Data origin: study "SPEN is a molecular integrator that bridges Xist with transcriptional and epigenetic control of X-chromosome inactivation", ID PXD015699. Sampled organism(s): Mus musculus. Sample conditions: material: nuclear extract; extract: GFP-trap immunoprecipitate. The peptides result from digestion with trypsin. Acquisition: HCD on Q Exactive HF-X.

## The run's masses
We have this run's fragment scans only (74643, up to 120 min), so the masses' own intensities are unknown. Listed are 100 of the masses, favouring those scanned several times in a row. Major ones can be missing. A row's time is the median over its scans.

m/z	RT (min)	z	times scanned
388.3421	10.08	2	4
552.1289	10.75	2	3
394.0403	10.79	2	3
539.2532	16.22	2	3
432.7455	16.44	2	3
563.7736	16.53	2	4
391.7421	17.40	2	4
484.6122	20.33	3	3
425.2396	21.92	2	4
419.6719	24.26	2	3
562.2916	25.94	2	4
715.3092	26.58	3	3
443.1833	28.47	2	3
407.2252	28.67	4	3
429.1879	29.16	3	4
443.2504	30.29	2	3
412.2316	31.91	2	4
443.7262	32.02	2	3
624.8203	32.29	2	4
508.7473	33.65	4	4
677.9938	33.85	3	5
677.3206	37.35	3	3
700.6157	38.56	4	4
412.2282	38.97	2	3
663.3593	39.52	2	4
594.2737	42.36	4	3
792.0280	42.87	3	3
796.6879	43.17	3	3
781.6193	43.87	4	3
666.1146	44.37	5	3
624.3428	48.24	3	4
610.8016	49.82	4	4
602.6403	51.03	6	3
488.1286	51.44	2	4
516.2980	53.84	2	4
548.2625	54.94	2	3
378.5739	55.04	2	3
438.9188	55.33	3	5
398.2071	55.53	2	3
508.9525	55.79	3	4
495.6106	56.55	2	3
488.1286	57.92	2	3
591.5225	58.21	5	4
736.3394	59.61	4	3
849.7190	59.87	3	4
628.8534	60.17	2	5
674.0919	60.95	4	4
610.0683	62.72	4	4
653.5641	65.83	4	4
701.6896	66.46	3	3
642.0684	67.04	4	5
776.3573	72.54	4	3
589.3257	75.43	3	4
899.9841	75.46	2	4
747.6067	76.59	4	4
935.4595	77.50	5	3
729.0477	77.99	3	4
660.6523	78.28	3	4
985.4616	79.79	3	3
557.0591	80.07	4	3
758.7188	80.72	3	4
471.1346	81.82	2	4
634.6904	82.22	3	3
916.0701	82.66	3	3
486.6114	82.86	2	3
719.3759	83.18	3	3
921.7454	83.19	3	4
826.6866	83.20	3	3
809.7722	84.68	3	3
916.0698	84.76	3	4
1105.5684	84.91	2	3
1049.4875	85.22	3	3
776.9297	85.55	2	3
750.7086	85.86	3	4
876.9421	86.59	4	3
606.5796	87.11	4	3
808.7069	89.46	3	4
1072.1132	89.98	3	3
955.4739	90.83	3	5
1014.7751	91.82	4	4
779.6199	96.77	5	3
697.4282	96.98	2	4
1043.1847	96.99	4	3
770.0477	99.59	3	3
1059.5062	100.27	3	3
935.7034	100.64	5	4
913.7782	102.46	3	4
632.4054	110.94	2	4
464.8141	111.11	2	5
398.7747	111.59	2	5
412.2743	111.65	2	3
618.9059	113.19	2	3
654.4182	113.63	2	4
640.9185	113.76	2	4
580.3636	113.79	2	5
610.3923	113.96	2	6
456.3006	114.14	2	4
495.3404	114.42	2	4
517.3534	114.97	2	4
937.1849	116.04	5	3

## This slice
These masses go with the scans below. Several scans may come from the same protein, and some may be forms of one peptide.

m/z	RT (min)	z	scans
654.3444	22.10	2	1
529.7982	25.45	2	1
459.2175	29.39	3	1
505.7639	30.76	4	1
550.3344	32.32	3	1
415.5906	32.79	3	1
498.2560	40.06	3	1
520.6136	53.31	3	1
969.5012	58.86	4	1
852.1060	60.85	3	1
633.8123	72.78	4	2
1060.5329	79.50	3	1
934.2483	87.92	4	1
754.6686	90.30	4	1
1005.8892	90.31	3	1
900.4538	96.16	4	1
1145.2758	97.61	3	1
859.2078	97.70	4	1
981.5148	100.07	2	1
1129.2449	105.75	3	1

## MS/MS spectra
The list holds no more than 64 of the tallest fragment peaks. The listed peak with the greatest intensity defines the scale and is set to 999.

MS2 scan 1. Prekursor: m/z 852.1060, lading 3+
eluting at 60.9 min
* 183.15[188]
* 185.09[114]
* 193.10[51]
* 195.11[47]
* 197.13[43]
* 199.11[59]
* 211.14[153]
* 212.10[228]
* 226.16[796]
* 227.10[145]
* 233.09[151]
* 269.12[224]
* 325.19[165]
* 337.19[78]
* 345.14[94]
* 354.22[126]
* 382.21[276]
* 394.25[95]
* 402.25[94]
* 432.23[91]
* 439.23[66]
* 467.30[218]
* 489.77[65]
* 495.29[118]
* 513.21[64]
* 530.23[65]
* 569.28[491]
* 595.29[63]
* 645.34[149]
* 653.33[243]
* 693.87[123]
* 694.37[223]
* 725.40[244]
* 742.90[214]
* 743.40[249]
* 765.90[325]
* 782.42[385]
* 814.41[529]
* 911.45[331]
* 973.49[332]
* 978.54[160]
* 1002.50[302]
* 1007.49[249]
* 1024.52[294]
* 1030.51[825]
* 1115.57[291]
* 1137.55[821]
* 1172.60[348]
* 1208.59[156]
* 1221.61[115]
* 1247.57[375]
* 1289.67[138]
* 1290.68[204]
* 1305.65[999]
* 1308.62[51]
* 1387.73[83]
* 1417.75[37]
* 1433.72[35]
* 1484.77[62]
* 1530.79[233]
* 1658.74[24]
Peak identities: 402.25 y3, 725.40 y6, 782.42 y7, 911.45 y8, 1137.55 y10, 569.28 y10^2+, 1208.59 y11, 1305.65 y12, 653.33 y12^2+, 1530.79 y14, 765.90 y14^2+, 973.49 y18^2+, 1030.51 y20^2+, 1115.57 y22^2+, 1172.60 y23^2+, 814.41 y24^3+, 211.14 b2, 325.19 b3, 382.21 b4, 495.29 b5, 1024.52 b11, 1417.75 b15, 1007.49 b11-NH3, 183.15 a2, 354.22 a4, 467.30 a5, 195.11 int(PP), 199.11 int(PE-CO), 212.10 int(PN), 226.16 int(PK), 227.10 int(PE), 269.12 int(PNG), 439.23 int(PNGLG)
Best match: LPNGLGGPNGFPKPAPEEGPPELNR
ID confidence: very high, 99%

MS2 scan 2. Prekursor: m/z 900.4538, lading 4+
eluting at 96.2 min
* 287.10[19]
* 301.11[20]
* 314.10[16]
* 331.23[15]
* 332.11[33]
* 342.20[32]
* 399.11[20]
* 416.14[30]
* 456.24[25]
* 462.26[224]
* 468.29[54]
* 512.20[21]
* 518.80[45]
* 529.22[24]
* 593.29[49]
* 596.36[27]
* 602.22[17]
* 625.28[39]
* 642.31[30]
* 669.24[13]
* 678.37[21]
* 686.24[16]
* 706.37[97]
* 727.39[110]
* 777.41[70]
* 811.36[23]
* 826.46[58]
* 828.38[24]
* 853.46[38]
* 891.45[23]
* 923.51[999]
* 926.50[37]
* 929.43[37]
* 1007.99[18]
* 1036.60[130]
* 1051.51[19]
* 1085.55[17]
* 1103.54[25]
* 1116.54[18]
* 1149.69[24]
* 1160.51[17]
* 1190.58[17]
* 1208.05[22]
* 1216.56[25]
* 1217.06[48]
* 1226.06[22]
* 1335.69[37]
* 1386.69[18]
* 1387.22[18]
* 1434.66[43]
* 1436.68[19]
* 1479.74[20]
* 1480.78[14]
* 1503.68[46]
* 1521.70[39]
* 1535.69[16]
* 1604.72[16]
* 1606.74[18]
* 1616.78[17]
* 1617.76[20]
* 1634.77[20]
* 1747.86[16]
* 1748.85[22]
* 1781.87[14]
Peak identities: 331.23 y3, 468.29 y4, 596.36 y5, 727.39 y6, 826.46 y7, 923.51 y8, 462.26 y8^2+, 1036.60 y9, 518.80 y9^2+, 1149.69 y10, 1480.78 y13, 1335.69 y23^2+, 342.20 b3, 456.24 b4, 642.31 b6, 828.38 b7, 929.43 b8, 1781.87 b15, 891.45 b15^2+, 1436.68 b25^2+, 1634.77 b28^2+, 625.28 b6-NH3, 811.36 b7-NH3, 1007.99 b17-NH3^2+, 1051.51 b18-NH3^2+, 1216.56 b21-H2O^2+, 1217.06 b21-NH3^2+, 287.10 int(DNG), 301.11 int(NGE), 314.10 int(SED-H2O), 332.11 int(SED), 416.14 int(DNGE), 593.29 int(PVMQH), 706.37 int(PVMQHL)
Best match: ILDNGEWTPTLQHYLSYSEDSLLPVMQHLAK
ID confidence: very high, 99%

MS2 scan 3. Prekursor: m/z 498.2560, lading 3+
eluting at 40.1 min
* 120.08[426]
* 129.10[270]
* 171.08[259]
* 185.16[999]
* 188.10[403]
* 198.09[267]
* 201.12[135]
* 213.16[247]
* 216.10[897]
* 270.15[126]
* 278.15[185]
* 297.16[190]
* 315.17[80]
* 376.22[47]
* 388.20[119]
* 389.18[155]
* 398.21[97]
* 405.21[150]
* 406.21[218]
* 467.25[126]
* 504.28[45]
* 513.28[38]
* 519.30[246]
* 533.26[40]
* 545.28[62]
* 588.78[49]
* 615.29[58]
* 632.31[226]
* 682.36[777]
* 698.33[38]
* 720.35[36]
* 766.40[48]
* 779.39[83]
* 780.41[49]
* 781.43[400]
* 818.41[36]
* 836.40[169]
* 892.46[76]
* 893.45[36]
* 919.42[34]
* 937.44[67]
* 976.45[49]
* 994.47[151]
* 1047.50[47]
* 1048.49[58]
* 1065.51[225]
Peak identities: 398.21 y3, 545.28 y4, 632.31 y5, 779.39 y6, 836.40 y7, 994.47 y9, 1065.51 y10, 533.26 y10^2+, 213.16 b2, 129.10 y1-H2O, 615.29 y5-NH3, 976.45 y9-H2O, 1047.50 y10-H2O, 1048.49 y10-NH3, 588.78 y11-NH3^2+, 185.16 a2, 198.09 int(GTG-H2O), 216.10 int(GTG), 297.16 int(VSQ-H2O), 315.17 int(VSQ), 120.08 F immonium
Best match: LVSQAGTGFSFNHK
ID confidence: very high, 99%

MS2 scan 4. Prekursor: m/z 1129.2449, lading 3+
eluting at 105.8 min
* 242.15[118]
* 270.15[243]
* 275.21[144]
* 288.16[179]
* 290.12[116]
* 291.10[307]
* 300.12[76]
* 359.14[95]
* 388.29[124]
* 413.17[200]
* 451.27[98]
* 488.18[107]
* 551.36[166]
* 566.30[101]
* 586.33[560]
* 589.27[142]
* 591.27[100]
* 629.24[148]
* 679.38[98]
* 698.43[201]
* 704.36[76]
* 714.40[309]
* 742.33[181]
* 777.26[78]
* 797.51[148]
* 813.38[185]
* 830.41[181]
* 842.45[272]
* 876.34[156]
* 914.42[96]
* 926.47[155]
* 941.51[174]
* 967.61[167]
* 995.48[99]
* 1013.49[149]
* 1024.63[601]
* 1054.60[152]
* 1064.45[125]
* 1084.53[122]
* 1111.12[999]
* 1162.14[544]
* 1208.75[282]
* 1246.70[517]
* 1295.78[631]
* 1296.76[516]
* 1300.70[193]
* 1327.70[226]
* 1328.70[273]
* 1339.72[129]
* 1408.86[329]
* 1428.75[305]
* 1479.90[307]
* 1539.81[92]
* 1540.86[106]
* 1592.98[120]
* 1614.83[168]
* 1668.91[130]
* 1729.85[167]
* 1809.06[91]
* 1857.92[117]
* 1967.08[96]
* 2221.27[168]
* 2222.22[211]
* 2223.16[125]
Peak identities: 275.21 y2, 388.29 y3, 551.36 y4, 698.43 y5, 967.61 y8, 1024.63 y9, 1208.75 y11, 1295.78 y12, 1408.86 y13, 1479.90 y14, 1592.98 y15, 1809.06 y17, 2221.27 y21, 1111.12 y21^2+, 1246.70 y24^2+, 1339.72 y26^2+, 290.12 b3, 1064.45 b11, 1539.81 y30-H2O^2+, 359.14 b4-H2O, 488.18 b5-H2O, 876.34 b9-H2O, 242.15 int(ALG), 413.17 int(PGEE)
Best match: GMTSESDSVGLTPGEESELALSALGGIVFYLKK
ID confidence: very high, 99%

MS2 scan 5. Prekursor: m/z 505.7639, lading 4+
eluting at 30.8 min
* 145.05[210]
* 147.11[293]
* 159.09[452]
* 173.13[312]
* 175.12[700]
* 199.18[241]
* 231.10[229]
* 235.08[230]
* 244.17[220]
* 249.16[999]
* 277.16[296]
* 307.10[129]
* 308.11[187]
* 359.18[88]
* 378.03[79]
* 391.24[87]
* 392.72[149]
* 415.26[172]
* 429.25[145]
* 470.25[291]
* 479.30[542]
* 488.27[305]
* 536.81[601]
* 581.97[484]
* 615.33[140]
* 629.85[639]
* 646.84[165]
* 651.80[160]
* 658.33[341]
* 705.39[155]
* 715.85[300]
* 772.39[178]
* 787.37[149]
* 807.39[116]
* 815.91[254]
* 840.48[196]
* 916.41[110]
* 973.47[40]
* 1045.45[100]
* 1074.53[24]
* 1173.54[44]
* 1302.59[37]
Peak identities: 175.12 y1, 470.25 y4, 658.33 y6, 787.37 y7, 916.41 y8, 1045.45 y9, 1173.54 y10, 1302.59 y11, 651.80 y11^2+, 715.85 y12^2+, 772.39 y13^2+, 815.91 y14^2+, 581.97 y15^3+, 277.16 b2, 807.39 y14-NH3^2+, 249.16 a2, 231.10 int(ET)
Best match: YLLSLKEKEEETSGHTR
ID confidence: very high, 99%

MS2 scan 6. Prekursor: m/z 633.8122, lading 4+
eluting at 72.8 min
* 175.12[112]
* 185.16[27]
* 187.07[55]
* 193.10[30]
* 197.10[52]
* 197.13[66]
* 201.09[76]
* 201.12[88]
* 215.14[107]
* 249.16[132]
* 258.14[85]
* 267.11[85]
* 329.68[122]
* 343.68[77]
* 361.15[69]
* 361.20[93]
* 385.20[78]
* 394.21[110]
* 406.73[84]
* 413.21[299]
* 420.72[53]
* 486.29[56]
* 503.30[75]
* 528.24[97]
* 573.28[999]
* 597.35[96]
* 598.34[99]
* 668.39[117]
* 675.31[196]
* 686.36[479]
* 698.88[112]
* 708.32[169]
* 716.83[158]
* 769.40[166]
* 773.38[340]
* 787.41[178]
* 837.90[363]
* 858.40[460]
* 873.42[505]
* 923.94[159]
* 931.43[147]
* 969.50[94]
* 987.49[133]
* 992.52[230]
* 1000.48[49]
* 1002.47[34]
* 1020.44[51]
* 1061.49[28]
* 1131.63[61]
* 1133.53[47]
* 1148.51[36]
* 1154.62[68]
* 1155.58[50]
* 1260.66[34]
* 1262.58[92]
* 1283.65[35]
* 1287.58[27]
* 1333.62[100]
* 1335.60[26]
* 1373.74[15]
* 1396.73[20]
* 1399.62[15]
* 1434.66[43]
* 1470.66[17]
Peak identities: 413.21 y3, 528.24 y4, 675.31 y5, 1148.51 y9, 716.83 y11^2+, 773.38 y12^2+, 837.90 y13^2+, 873.42 y14^2+, 923.94 y15^2+, 361.20 b3, 573.28 b5, 686.36 b6, 787.41 b7, 394.21 b7^2+, 987.49 b9, 258.14 y2-H2O, 1287.58 y10-NH3, 708.32 y11-NH3^2+, 197.10 b2-NH3, 769.40 b7-H2O, 385.20 b7-H2O^2+, 420.72 b8-H2O^2+, 197.13 int(LT-H2O), 201.09 int(AE), 215.14 int(LT), 267.11 int(HE)
Best match: GRFPDLTAELQRWDTAFDHEK
ID confidence: very high, 99%

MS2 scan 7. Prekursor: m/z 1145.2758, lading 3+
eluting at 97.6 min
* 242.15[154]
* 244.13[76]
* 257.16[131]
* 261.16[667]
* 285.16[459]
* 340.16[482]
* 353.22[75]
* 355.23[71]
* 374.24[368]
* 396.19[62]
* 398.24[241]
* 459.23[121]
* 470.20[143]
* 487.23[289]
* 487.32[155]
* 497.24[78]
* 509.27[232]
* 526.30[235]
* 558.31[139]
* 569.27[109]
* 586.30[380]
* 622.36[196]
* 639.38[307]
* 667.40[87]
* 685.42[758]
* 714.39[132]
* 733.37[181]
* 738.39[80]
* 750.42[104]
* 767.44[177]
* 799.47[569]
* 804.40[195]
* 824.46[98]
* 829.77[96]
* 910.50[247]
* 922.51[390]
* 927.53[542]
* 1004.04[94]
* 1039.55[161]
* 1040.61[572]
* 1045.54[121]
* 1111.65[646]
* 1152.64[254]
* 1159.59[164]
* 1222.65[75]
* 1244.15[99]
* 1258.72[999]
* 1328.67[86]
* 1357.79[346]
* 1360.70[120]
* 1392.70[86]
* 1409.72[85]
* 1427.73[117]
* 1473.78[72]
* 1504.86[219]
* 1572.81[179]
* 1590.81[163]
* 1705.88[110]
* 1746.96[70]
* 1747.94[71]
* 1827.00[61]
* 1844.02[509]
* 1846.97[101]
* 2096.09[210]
Peak identities: 261.16 y2, 374.24 y3, 487.32 y4, 685.42 y6, 799.47 y7, 927.53 y8, 1040.61 y9, 1111.65 y10, 1258.72 y11, 1357.79 y12, 1504.86 y13, 1746.96 y16, 1844.02 y17, 922.51 y17^2+, 1004.04 y18^2+, 285.16 b3, 398.24 b4, 526.30 b5, 639.38 b6, 767.44 b7, 824.46 b8, 1039.55 b10, 1152.64 b11, 1590.81 b15, 244.13 y2-NH3, 910.50 y8-NH3, 509.27 b5-NH3, 622.36 b6-NH3, 750.42 b7-NH3, 1222.65 b12-NH3, 1572.81 b15-H2O, 257.16 a3, 242.15 int(LQ), 340.16 int(QNP), 355.23 int(ILQ), 487.23 int(PGGQF), 586.30 int(PGGQFV)
Best match: GNILQIQGSQLSTSYPGGQFVFAIQNPTLINK
ID confidence: very high, 99%

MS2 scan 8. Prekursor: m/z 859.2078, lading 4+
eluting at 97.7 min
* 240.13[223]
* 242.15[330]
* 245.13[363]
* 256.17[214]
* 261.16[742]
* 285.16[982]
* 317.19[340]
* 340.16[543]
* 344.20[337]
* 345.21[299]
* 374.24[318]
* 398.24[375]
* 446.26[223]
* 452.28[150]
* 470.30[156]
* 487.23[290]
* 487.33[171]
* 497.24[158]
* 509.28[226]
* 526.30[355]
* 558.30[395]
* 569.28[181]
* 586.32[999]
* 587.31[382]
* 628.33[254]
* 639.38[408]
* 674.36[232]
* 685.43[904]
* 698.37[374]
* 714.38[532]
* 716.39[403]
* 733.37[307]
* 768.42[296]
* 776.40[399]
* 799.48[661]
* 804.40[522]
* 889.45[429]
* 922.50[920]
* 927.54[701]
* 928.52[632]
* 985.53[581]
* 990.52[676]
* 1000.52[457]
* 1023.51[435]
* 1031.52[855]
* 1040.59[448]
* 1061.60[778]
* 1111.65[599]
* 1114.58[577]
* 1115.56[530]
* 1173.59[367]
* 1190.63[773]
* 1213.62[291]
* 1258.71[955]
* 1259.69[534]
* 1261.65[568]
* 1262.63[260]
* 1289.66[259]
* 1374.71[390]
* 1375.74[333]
Same neutral mass as scan 7, at another charge and at about the same time. Shared peaks include that scan's y3, y4, y6, y7, y8, y10, y11 and y17^2+.
Peak identities: 261.16 y2, 374.24 y3, 487.33 y4, 685.43 y6, 799.48 y7, 927.54 y8, 1111.65 y10, 1258.71 y11, 922.50 y17^2+, 285.16 b3, 398.24 b4, 526.30 b5, 639.38 b6, 470.30 y4-NH3, 509.28 b5-NH3, 340.16 int(QNP), 487.23 int(PGGQF)
Best match: GNILQIQGSQLSTSYPGGQFVFAIQNPTLINK
ID confidence: high, 90%

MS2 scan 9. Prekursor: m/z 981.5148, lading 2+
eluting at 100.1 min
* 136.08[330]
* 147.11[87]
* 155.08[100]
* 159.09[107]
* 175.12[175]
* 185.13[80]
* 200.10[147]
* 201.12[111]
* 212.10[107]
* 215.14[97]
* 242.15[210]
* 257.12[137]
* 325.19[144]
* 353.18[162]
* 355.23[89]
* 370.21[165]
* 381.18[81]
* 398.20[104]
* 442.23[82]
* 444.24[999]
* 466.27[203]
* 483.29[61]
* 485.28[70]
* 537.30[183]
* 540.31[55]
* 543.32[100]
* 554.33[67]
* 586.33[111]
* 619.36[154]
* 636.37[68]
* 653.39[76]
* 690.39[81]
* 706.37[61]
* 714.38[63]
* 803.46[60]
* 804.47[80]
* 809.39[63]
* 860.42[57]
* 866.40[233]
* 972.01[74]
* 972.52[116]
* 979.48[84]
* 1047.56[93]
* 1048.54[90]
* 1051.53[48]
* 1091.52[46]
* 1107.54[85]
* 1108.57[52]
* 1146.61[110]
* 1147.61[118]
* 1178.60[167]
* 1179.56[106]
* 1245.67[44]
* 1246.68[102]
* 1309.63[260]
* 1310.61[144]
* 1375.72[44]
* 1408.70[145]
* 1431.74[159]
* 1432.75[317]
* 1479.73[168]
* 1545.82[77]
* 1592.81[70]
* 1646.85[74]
Peak identities: 147.11 y1, 444.24 y4, 543.32 y5, 706.37 y6, 809.39 y7, 866.40 y8, 979.48 y9, 1107.54 y10, 1178.60 y11, 1309.63 y12, 1408.70 y13, 1479.73 y14, 1592.81 y15, 200.10 b2, 257.12 b3, 370.21 b4, 483.29 b5, 554.33 b6, 653.39 b7, 353.18 b4-NH3, 466.27 b5-NH3, 537.30 b6-NH3, 636.37 b7-NH3, 972.52 precursor-H2O^2+, 185.13 int(LA), 242.15 int(QL), 355.23 int(AGLL), 136.08 Y immonium
Best match: QAGLLAVMAQLGCYVPAEK
ID confidence: very high, 99%

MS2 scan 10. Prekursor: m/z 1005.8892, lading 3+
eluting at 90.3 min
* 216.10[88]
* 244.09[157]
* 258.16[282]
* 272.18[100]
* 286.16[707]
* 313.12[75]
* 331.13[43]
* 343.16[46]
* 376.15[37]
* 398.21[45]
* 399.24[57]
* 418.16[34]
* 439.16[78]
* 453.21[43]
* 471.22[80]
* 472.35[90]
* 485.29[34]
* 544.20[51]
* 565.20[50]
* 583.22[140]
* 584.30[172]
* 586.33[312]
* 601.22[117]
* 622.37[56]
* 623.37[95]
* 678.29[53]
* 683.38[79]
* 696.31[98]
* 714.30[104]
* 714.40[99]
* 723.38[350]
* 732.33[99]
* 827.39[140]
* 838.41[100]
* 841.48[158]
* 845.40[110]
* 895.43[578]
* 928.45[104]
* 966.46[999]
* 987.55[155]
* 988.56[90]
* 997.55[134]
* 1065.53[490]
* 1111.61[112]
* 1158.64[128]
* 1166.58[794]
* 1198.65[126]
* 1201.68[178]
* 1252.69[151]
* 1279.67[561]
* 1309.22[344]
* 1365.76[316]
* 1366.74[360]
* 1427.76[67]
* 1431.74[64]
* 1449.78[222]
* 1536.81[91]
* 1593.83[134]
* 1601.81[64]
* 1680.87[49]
Peak identities: 472.35 y4, 987.55 y17^2+, 1201.68 y21^2+, 1309.22 y23^2+, 1365.76 y24^2+, 286.16 b2, 399.24 b3, 1449.78 y25-H2O^2+, 258.16 a2
Best match: VWINTSDIILIGLRDYQDNKADVILK
ID confidence: low, 60%

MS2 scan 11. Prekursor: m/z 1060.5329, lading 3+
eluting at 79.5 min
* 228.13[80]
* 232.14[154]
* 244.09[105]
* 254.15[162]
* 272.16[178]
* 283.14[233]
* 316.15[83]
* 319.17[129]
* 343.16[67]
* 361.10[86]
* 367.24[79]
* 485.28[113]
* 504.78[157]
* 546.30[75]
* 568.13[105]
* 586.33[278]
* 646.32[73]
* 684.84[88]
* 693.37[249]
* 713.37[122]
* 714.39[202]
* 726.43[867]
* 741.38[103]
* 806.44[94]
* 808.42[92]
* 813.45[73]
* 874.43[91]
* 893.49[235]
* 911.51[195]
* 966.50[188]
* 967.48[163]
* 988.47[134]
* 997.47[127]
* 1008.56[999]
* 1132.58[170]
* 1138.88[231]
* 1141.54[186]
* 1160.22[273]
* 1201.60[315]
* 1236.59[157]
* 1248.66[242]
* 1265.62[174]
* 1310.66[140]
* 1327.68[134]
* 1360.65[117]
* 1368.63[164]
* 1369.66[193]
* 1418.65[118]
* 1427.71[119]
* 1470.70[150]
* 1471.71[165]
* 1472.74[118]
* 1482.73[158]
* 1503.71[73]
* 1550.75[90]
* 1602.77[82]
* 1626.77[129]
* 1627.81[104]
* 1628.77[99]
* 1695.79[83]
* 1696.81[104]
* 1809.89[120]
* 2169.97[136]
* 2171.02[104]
Peak identities: 232.14 y2, 726.43 y7, 911.51 y9, 1008.56 y10, 504.78 y10^2+, 1310.66 y25^2+, 343.16 b3, 1201.60 b10, 1470.70 b13, 1626.77 b15, 2171.02 b20, 283.14 int(QPG), 1471.71 b13 M+1
Best match: VNEDTMELIRGPDGVCIPCQPGQPGQLVGR at M+1
ID confidence: high, 90%

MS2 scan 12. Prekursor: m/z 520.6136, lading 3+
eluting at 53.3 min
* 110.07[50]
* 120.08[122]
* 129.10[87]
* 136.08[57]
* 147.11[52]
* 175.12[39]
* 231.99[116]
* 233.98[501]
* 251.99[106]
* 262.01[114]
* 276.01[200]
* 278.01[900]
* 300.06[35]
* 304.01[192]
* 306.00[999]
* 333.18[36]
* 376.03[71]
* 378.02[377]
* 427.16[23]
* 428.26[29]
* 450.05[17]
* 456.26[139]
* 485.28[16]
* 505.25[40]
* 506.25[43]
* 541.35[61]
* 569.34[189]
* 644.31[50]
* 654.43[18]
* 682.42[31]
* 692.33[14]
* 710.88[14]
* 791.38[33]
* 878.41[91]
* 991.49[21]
Peak identities: no assignments
Best match: not identified

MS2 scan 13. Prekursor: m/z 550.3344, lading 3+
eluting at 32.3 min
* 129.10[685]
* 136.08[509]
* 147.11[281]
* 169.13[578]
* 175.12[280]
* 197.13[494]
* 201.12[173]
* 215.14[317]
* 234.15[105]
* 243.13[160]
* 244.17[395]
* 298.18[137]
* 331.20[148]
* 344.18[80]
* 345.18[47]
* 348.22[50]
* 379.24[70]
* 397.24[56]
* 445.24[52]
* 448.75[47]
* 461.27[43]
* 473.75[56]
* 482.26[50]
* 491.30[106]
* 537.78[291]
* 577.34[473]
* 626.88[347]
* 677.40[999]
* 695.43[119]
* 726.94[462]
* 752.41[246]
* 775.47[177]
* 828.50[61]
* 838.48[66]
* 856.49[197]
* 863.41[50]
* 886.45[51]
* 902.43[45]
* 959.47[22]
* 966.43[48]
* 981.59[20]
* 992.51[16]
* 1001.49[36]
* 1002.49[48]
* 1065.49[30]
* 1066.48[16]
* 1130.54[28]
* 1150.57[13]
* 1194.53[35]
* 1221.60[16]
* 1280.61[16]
Peak identities: 175.12 y1, 695.43 y6, 348.22 y6^2+, 981.59 y9, 491.30 y9^2+, 577.34 y11^2+, 626.88 y12^2+, 677.40 y13^2+, 726.94 y14^2+, 775.47 y15^2+, 197.13 b2, 397.24 b4, 379.24 b4-H2O, 169.13 a2, 201.12 int(VT), 298.18 int(PVT)
Best match: VPVTVTAASKPGLRPR
ID confidence: very high, 99%

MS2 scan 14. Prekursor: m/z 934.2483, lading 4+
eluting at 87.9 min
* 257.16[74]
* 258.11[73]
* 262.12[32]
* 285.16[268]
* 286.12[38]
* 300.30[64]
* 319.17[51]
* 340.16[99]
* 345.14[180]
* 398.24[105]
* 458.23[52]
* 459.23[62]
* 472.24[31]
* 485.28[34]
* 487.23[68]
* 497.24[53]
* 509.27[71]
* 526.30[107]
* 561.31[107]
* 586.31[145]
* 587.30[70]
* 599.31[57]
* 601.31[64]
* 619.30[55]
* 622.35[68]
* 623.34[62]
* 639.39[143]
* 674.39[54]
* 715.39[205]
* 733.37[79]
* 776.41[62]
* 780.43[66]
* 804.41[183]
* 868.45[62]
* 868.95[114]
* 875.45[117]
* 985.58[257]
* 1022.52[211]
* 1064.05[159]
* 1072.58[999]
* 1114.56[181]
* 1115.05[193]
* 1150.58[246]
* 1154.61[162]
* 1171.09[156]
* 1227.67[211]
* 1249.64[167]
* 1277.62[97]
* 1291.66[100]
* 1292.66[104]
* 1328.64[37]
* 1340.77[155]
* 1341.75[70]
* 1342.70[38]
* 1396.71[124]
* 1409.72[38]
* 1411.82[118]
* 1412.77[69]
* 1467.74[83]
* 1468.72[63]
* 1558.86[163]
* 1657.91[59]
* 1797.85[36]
Compared with scan 7, this peptide measures about 300.16 Da heavier. Shared peaks include that scan's b3, b4, b5 and b6. Moved by the same mass: that scan's y2 to 561.31 (y5 here), y3 to 674.39 (y6 here), y6 to 985.58 (y9 here), y8 to 1227.67 (y11 here), y9 to 1340.77 (y12 here).
Peak identities: 319.17 y3, 561.31 y5, 674.39 y6, 985.58 y9, 1227.67 y11, 1340.77 y12, 1411.82 y13, 1558.86 y14, 1657.91 y15, 1072.58 y20^2+, 715.39 y20^3+, 1291.66 y24^2+, 285.16 b3, 398.24 b4, 526.30 b5, 639.39 b6, 1064.05 y20-NH3^2+, 509.27 b5-NH3, 622.35 b6-NH3, 1022.52 b10-NH3, 1409.72 b14-H2O, 257.16 a3, 340.16 int(QNP), 487.23 int(PGGQF)
Best match: GNILQIQGSQLSTSYPGGQFVFAIQNPTLINKGSR
ID confidence: high, 90%
Likely also present: ITGEAFVQFASQELAEK (2+), giving 472.24 b5, 804.41 y7, 875.45 y8, 1150.58 y10, 1249.64 y11, 1396.71 y12

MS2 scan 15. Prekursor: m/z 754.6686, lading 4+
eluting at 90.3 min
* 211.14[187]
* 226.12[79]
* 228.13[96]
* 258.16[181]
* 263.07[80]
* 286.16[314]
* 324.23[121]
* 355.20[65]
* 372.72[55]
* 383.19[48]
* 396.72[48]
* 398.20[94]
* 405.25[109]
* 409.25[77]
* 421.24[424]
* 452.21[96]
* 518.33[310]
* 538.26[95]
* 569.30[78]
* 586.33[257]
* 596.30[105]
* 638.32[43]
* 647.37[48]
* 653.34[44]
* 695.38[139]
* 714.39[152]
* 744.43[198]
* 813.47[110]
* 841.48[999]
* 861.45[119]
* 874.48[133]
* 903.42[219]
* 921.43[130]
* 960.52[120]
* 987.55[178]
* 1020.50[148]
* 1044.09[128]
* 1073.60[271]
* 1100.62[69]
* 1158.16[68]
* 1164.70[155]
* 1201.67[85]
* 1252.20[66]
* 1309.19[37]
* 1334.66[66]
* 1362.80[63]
Peak identities: 874.48 y15^2+, 987.55 y17^2+, 1044.09 y18^2+, 1100.62 y19^2+, 1158.16 y20^2+, 1201.67 y21^2+, 1252.20 y22^2+, 1309.19 y23^2+, 286.16 b2, 258.16 a2
Best match: VWINTSDIILIGLRDYQDNKADVILK
ID confidence: high, 90%

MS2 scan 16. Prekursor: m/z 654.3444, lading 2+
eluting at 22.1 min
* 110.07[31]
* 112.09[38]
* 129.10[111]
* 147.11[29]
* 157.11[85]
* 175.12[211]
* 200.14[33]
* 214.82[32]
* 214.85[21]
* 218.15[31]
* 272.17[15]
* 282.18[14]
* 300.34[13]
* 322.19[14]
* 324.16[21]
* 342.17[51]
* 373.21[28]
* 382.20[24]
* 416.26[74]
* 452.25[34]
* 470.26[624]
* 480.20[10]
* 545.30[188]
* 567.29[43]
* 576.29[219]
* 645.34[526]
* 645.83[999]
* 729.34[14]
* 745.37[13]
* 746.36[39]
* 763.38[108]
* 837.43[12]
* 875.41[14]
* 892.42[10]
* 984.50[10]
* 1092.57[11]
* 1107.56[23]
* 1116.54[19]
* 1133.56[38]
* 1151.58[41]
Peak identities: 175.12 y1, 416.26 y3, 545.30 y4, 1151.58 y9, 576.29 y9^2+, 763.38 b6, 382.20 b6^2+, 892.42 b7, 1133.56 b9, 567.29 b9^2+, 157.11 y1-H2O, 745.37 b6-H2O, 746.36 b6-NH3, 875.41 b7-NH3, 1116.54 b9-NH3, 645.34 precursor-H2O^2+, 645.83 precursor-NH3^2+, 112.09 R-NH3 immonium
Best match: RFTRSDELQR
ID confidence: high, 90%

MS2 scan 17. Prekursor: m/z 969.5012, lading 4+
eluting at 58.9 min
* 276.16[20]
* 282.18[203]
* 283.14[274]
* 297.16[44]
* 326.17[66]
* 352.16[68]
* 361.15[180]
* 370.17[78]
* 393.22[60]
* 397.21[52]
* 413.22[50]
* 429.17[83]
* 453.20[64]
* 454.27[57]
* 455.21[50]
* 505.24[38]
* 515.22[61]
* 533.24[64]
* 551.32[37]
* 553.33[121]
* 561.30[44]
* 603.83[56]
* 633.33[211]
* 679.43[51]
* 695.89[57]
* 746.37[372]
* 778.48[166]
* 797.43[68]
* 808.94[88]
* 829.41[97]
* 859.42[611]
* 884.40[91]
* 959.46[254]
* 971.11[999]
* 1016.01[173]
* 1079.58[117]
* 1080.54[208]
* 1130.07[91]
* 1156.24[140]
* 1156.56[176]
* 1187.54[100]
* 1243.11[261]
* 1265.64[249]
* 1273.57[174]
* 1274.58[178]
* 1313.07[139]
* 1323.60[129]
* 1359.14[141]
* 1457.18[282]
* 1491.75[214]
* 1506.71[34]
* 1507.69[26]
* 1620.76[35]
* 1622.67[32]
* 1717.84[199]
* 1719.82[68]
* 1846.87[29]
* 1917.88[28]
Peak identities: 276.16 y2, 561.30 y4, 797.43 y6, 1265.64 y10, 633.33 y10^2+, 1491.75 y12, 746.37 y12^2+, 1620.76 y13, 1717.84 y14, 859.42 y14^2+, 1846.87 y15, 1917.88 y16, 959.46 y16^2+, 1016.01 y17^2+, 1080.54 y18^2+, 1130.07 y19^2+, 1243.11 y21^2+, 1359.14 y23^2+, 1457.18 y25^2+, 1506.71 y26^2+, 282.18 b3, 695.89 b13^2+, 808.94 b15^2+, 1079.58 b20^2+, 326.17 int(PVE), 453.20 int(EPEP), 454.27 int(KPVE), 455.21 int(EPEV), 551.32 int(PKPVE), 553.33 int(PVEKV)
Best match: ALPKPVEKVPVCEPEVELAEPEPEPELEHVREEK
ID confidence: very high, 99%

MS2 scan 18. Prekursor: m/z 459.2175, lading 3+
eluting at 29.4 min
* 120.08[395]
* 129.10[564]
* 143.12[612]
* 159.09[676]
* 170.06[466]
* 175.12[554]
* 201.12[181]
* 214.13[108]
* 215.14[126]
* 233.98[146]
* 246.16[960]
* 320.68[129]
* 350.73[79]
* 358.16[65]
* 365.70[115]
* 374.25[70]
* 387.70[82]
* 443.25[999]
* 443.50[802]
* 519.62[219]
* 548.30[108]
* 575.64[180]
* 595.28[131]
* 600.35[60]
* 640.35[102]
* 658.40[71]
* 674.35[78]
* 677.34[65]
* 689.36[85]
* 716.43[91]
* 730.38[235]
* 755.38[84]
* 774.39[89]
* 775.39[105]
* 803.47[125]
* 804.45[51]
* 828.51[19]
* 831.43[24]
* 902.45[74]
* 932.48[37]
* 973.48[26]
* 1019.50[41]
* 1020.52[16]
Peak identities: 175.12 y1, 246.16 y2, 374.25 y3, 640.35 y5, 320.68 y5^2+, 755.38 y6, 902.45 y7, 973.48 y8, 595.28 y10^2+, 120.08 F immonium, 159.09 W immonium
Best match: WDTAFDHEKAR
ID confidence: very high, 99%

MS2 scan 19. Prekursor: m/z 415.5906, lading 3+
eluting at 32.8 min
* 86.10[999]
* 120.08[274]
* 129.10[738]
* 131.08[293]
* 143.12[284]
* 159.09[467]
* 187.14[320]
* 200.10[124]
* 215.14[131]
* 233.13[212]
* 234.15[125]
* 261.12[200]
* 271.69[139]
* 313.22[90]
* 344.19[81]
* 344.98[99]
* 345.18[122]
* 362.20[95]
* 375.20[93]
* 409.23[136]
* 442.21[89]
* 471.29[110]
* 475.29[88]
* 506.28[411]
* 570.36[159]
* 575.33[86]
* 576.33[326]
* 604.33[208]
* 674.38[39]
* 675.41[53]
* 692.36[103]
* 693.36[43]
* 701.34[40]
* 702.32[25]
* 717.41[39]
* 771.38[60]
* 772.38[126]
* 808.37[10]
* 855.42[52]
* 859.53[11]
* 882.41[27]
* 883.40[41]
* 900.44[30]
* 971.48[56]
Peak identities: 234.15 y2, 362.20 y3, 475.29 y4, 576.33 y5, 675.41 y6, 215.14 b2, 471.29 b4, 570.36 b5, 129.10 y1-H2O, 344.19 y3-H2O, 345.18 y3-NH3, 187.14 a2, 86.10 L/I immonium
Best match: TLKQVVTLQSK
ID confidence: very high, 99%

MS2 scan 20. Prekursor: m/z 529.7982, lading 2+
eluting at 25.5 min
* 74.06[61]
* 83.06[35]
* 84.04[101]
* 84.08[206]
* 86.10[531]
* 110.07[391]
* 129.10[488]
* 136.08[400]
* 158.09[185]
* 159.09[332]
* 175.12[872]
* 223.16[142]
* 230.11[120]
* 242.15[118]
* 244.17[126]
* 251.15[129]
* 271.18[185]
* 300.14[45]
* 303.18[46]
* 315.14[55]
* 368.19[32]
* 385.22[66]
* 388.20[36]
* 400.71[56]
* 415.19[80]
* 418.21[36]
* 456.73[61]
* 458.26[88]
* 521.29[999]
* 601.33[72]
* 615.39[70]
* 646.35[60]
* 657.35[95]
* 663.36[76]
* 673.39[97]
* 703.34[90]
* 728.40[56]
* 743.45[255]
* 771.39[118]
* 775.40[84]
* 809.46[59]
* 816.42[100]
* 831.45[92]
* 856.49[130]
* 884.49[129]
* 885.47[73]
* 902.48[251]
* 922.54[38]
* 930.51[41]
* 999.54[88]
Peak identities: 175.12 y1, 601.33 y6, 831.45 y8, 902.48 y9, 458.26 b4, 657.35 b6, 771.39 b8, 884.49 b9, 158.09 y1-NH3, 271.18 y2-NH3, 385.22 y4-NH3, 885.47 y9-NH3, 521.29 precursor-NH3^2+, 84.04 Q-NH3 immonium, 86.10 L/I immonium
Best match: RAMVAQGGLR
ID confidence: very high, 99%

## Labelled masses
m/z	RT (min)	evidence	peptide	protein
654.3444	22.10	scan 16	RFTRSDELQR	Sp2 (or a close relative)
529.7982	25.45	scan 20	RAMVAQGGLR	Msh6
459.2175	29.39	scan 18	WDTAFDHEKAR	Msh6
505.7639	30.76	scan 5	YLLSLKEKEEETSGHTR	Msh6
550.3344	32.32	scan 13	VPVTVTAASKPGLRPR	Ccnb1
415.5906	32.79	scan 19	TLKQVVTLQSK	Msh6
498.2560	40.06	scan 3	LVSQAGTGFSFNHK	Mrpl33
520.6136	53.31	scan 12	not assigned	-
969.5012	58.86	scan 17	ALPKPVEKVPVCEPEVELAEPEPEPELEHVREEK	Ccnb1
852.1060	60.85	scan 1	LPNGLGGPNGFPKPAPEEGPPELNR	Irf2bpl
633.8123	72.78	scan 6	GRFPDLTAELQRWDTAFDHEK	Msh6
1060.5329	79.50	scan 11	VNEDTMELIRGPDGVCIPCQPGQPGQLVGR at M+1	Slc27a4
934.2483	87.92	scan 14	GNILQIQGSQLSTSYPGGQFVFAIQNPTLINKGSR	Sp2
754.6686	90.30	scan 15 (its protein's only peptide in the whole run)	VWINTSDIILIGLRDYQDNKADVILK	Eif1a (rests on one peptide)
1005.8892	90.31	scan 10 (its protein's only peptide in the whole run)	VWINTSDIILIGLRDYQDNKADVILK (uncertain)	Eif1a, if the peptide is right (rests on one peptide)
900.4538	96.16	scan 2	ILDNGEWTPTLQHYLSYSEDSLLPVMQHLAK	Ccnb1
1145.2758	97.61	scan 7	GNILQIQGSQLSTSYPGGQFVFAIQNPTLINK	Sp2
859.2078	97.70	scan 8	GNILQIQGSQLSTSYPGGQFVFAIQNPTLINK	Sp2
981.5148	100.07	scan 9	QAGLLAVMAQLGCYVPAEK	Msh6
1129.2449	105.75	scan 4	GMTSESDSVGLTPGEESELALSALGGIVFYLKK	Msh6

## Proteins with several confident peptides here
- Scans 2, 13 and 17: 3 peptides of G2/mitotic-specific cyclin-B1 (Ccnb1, P24860). These scans cover residues 27-42, 78-111 and 352-382 of its 430 residues.
- Scans 4, 5, 6, 9, 18, 19 and 20: 7 peptides of DNA mismatch repair protein Msh6 (Msh6, P54276). These scans cover residues 302-311, 537-553, 658-690, 883-893, 897-919 and 1144-1162 of its 1358 residues.
- Scans 7, 8, 14 and 16: 3 peptides of Transcription factor Sp2 (Sp2, Q9D2H6). These scans cover residues 91-125 and 564-573 of its 612 residues. 1 of the peptides could also come from a close relative.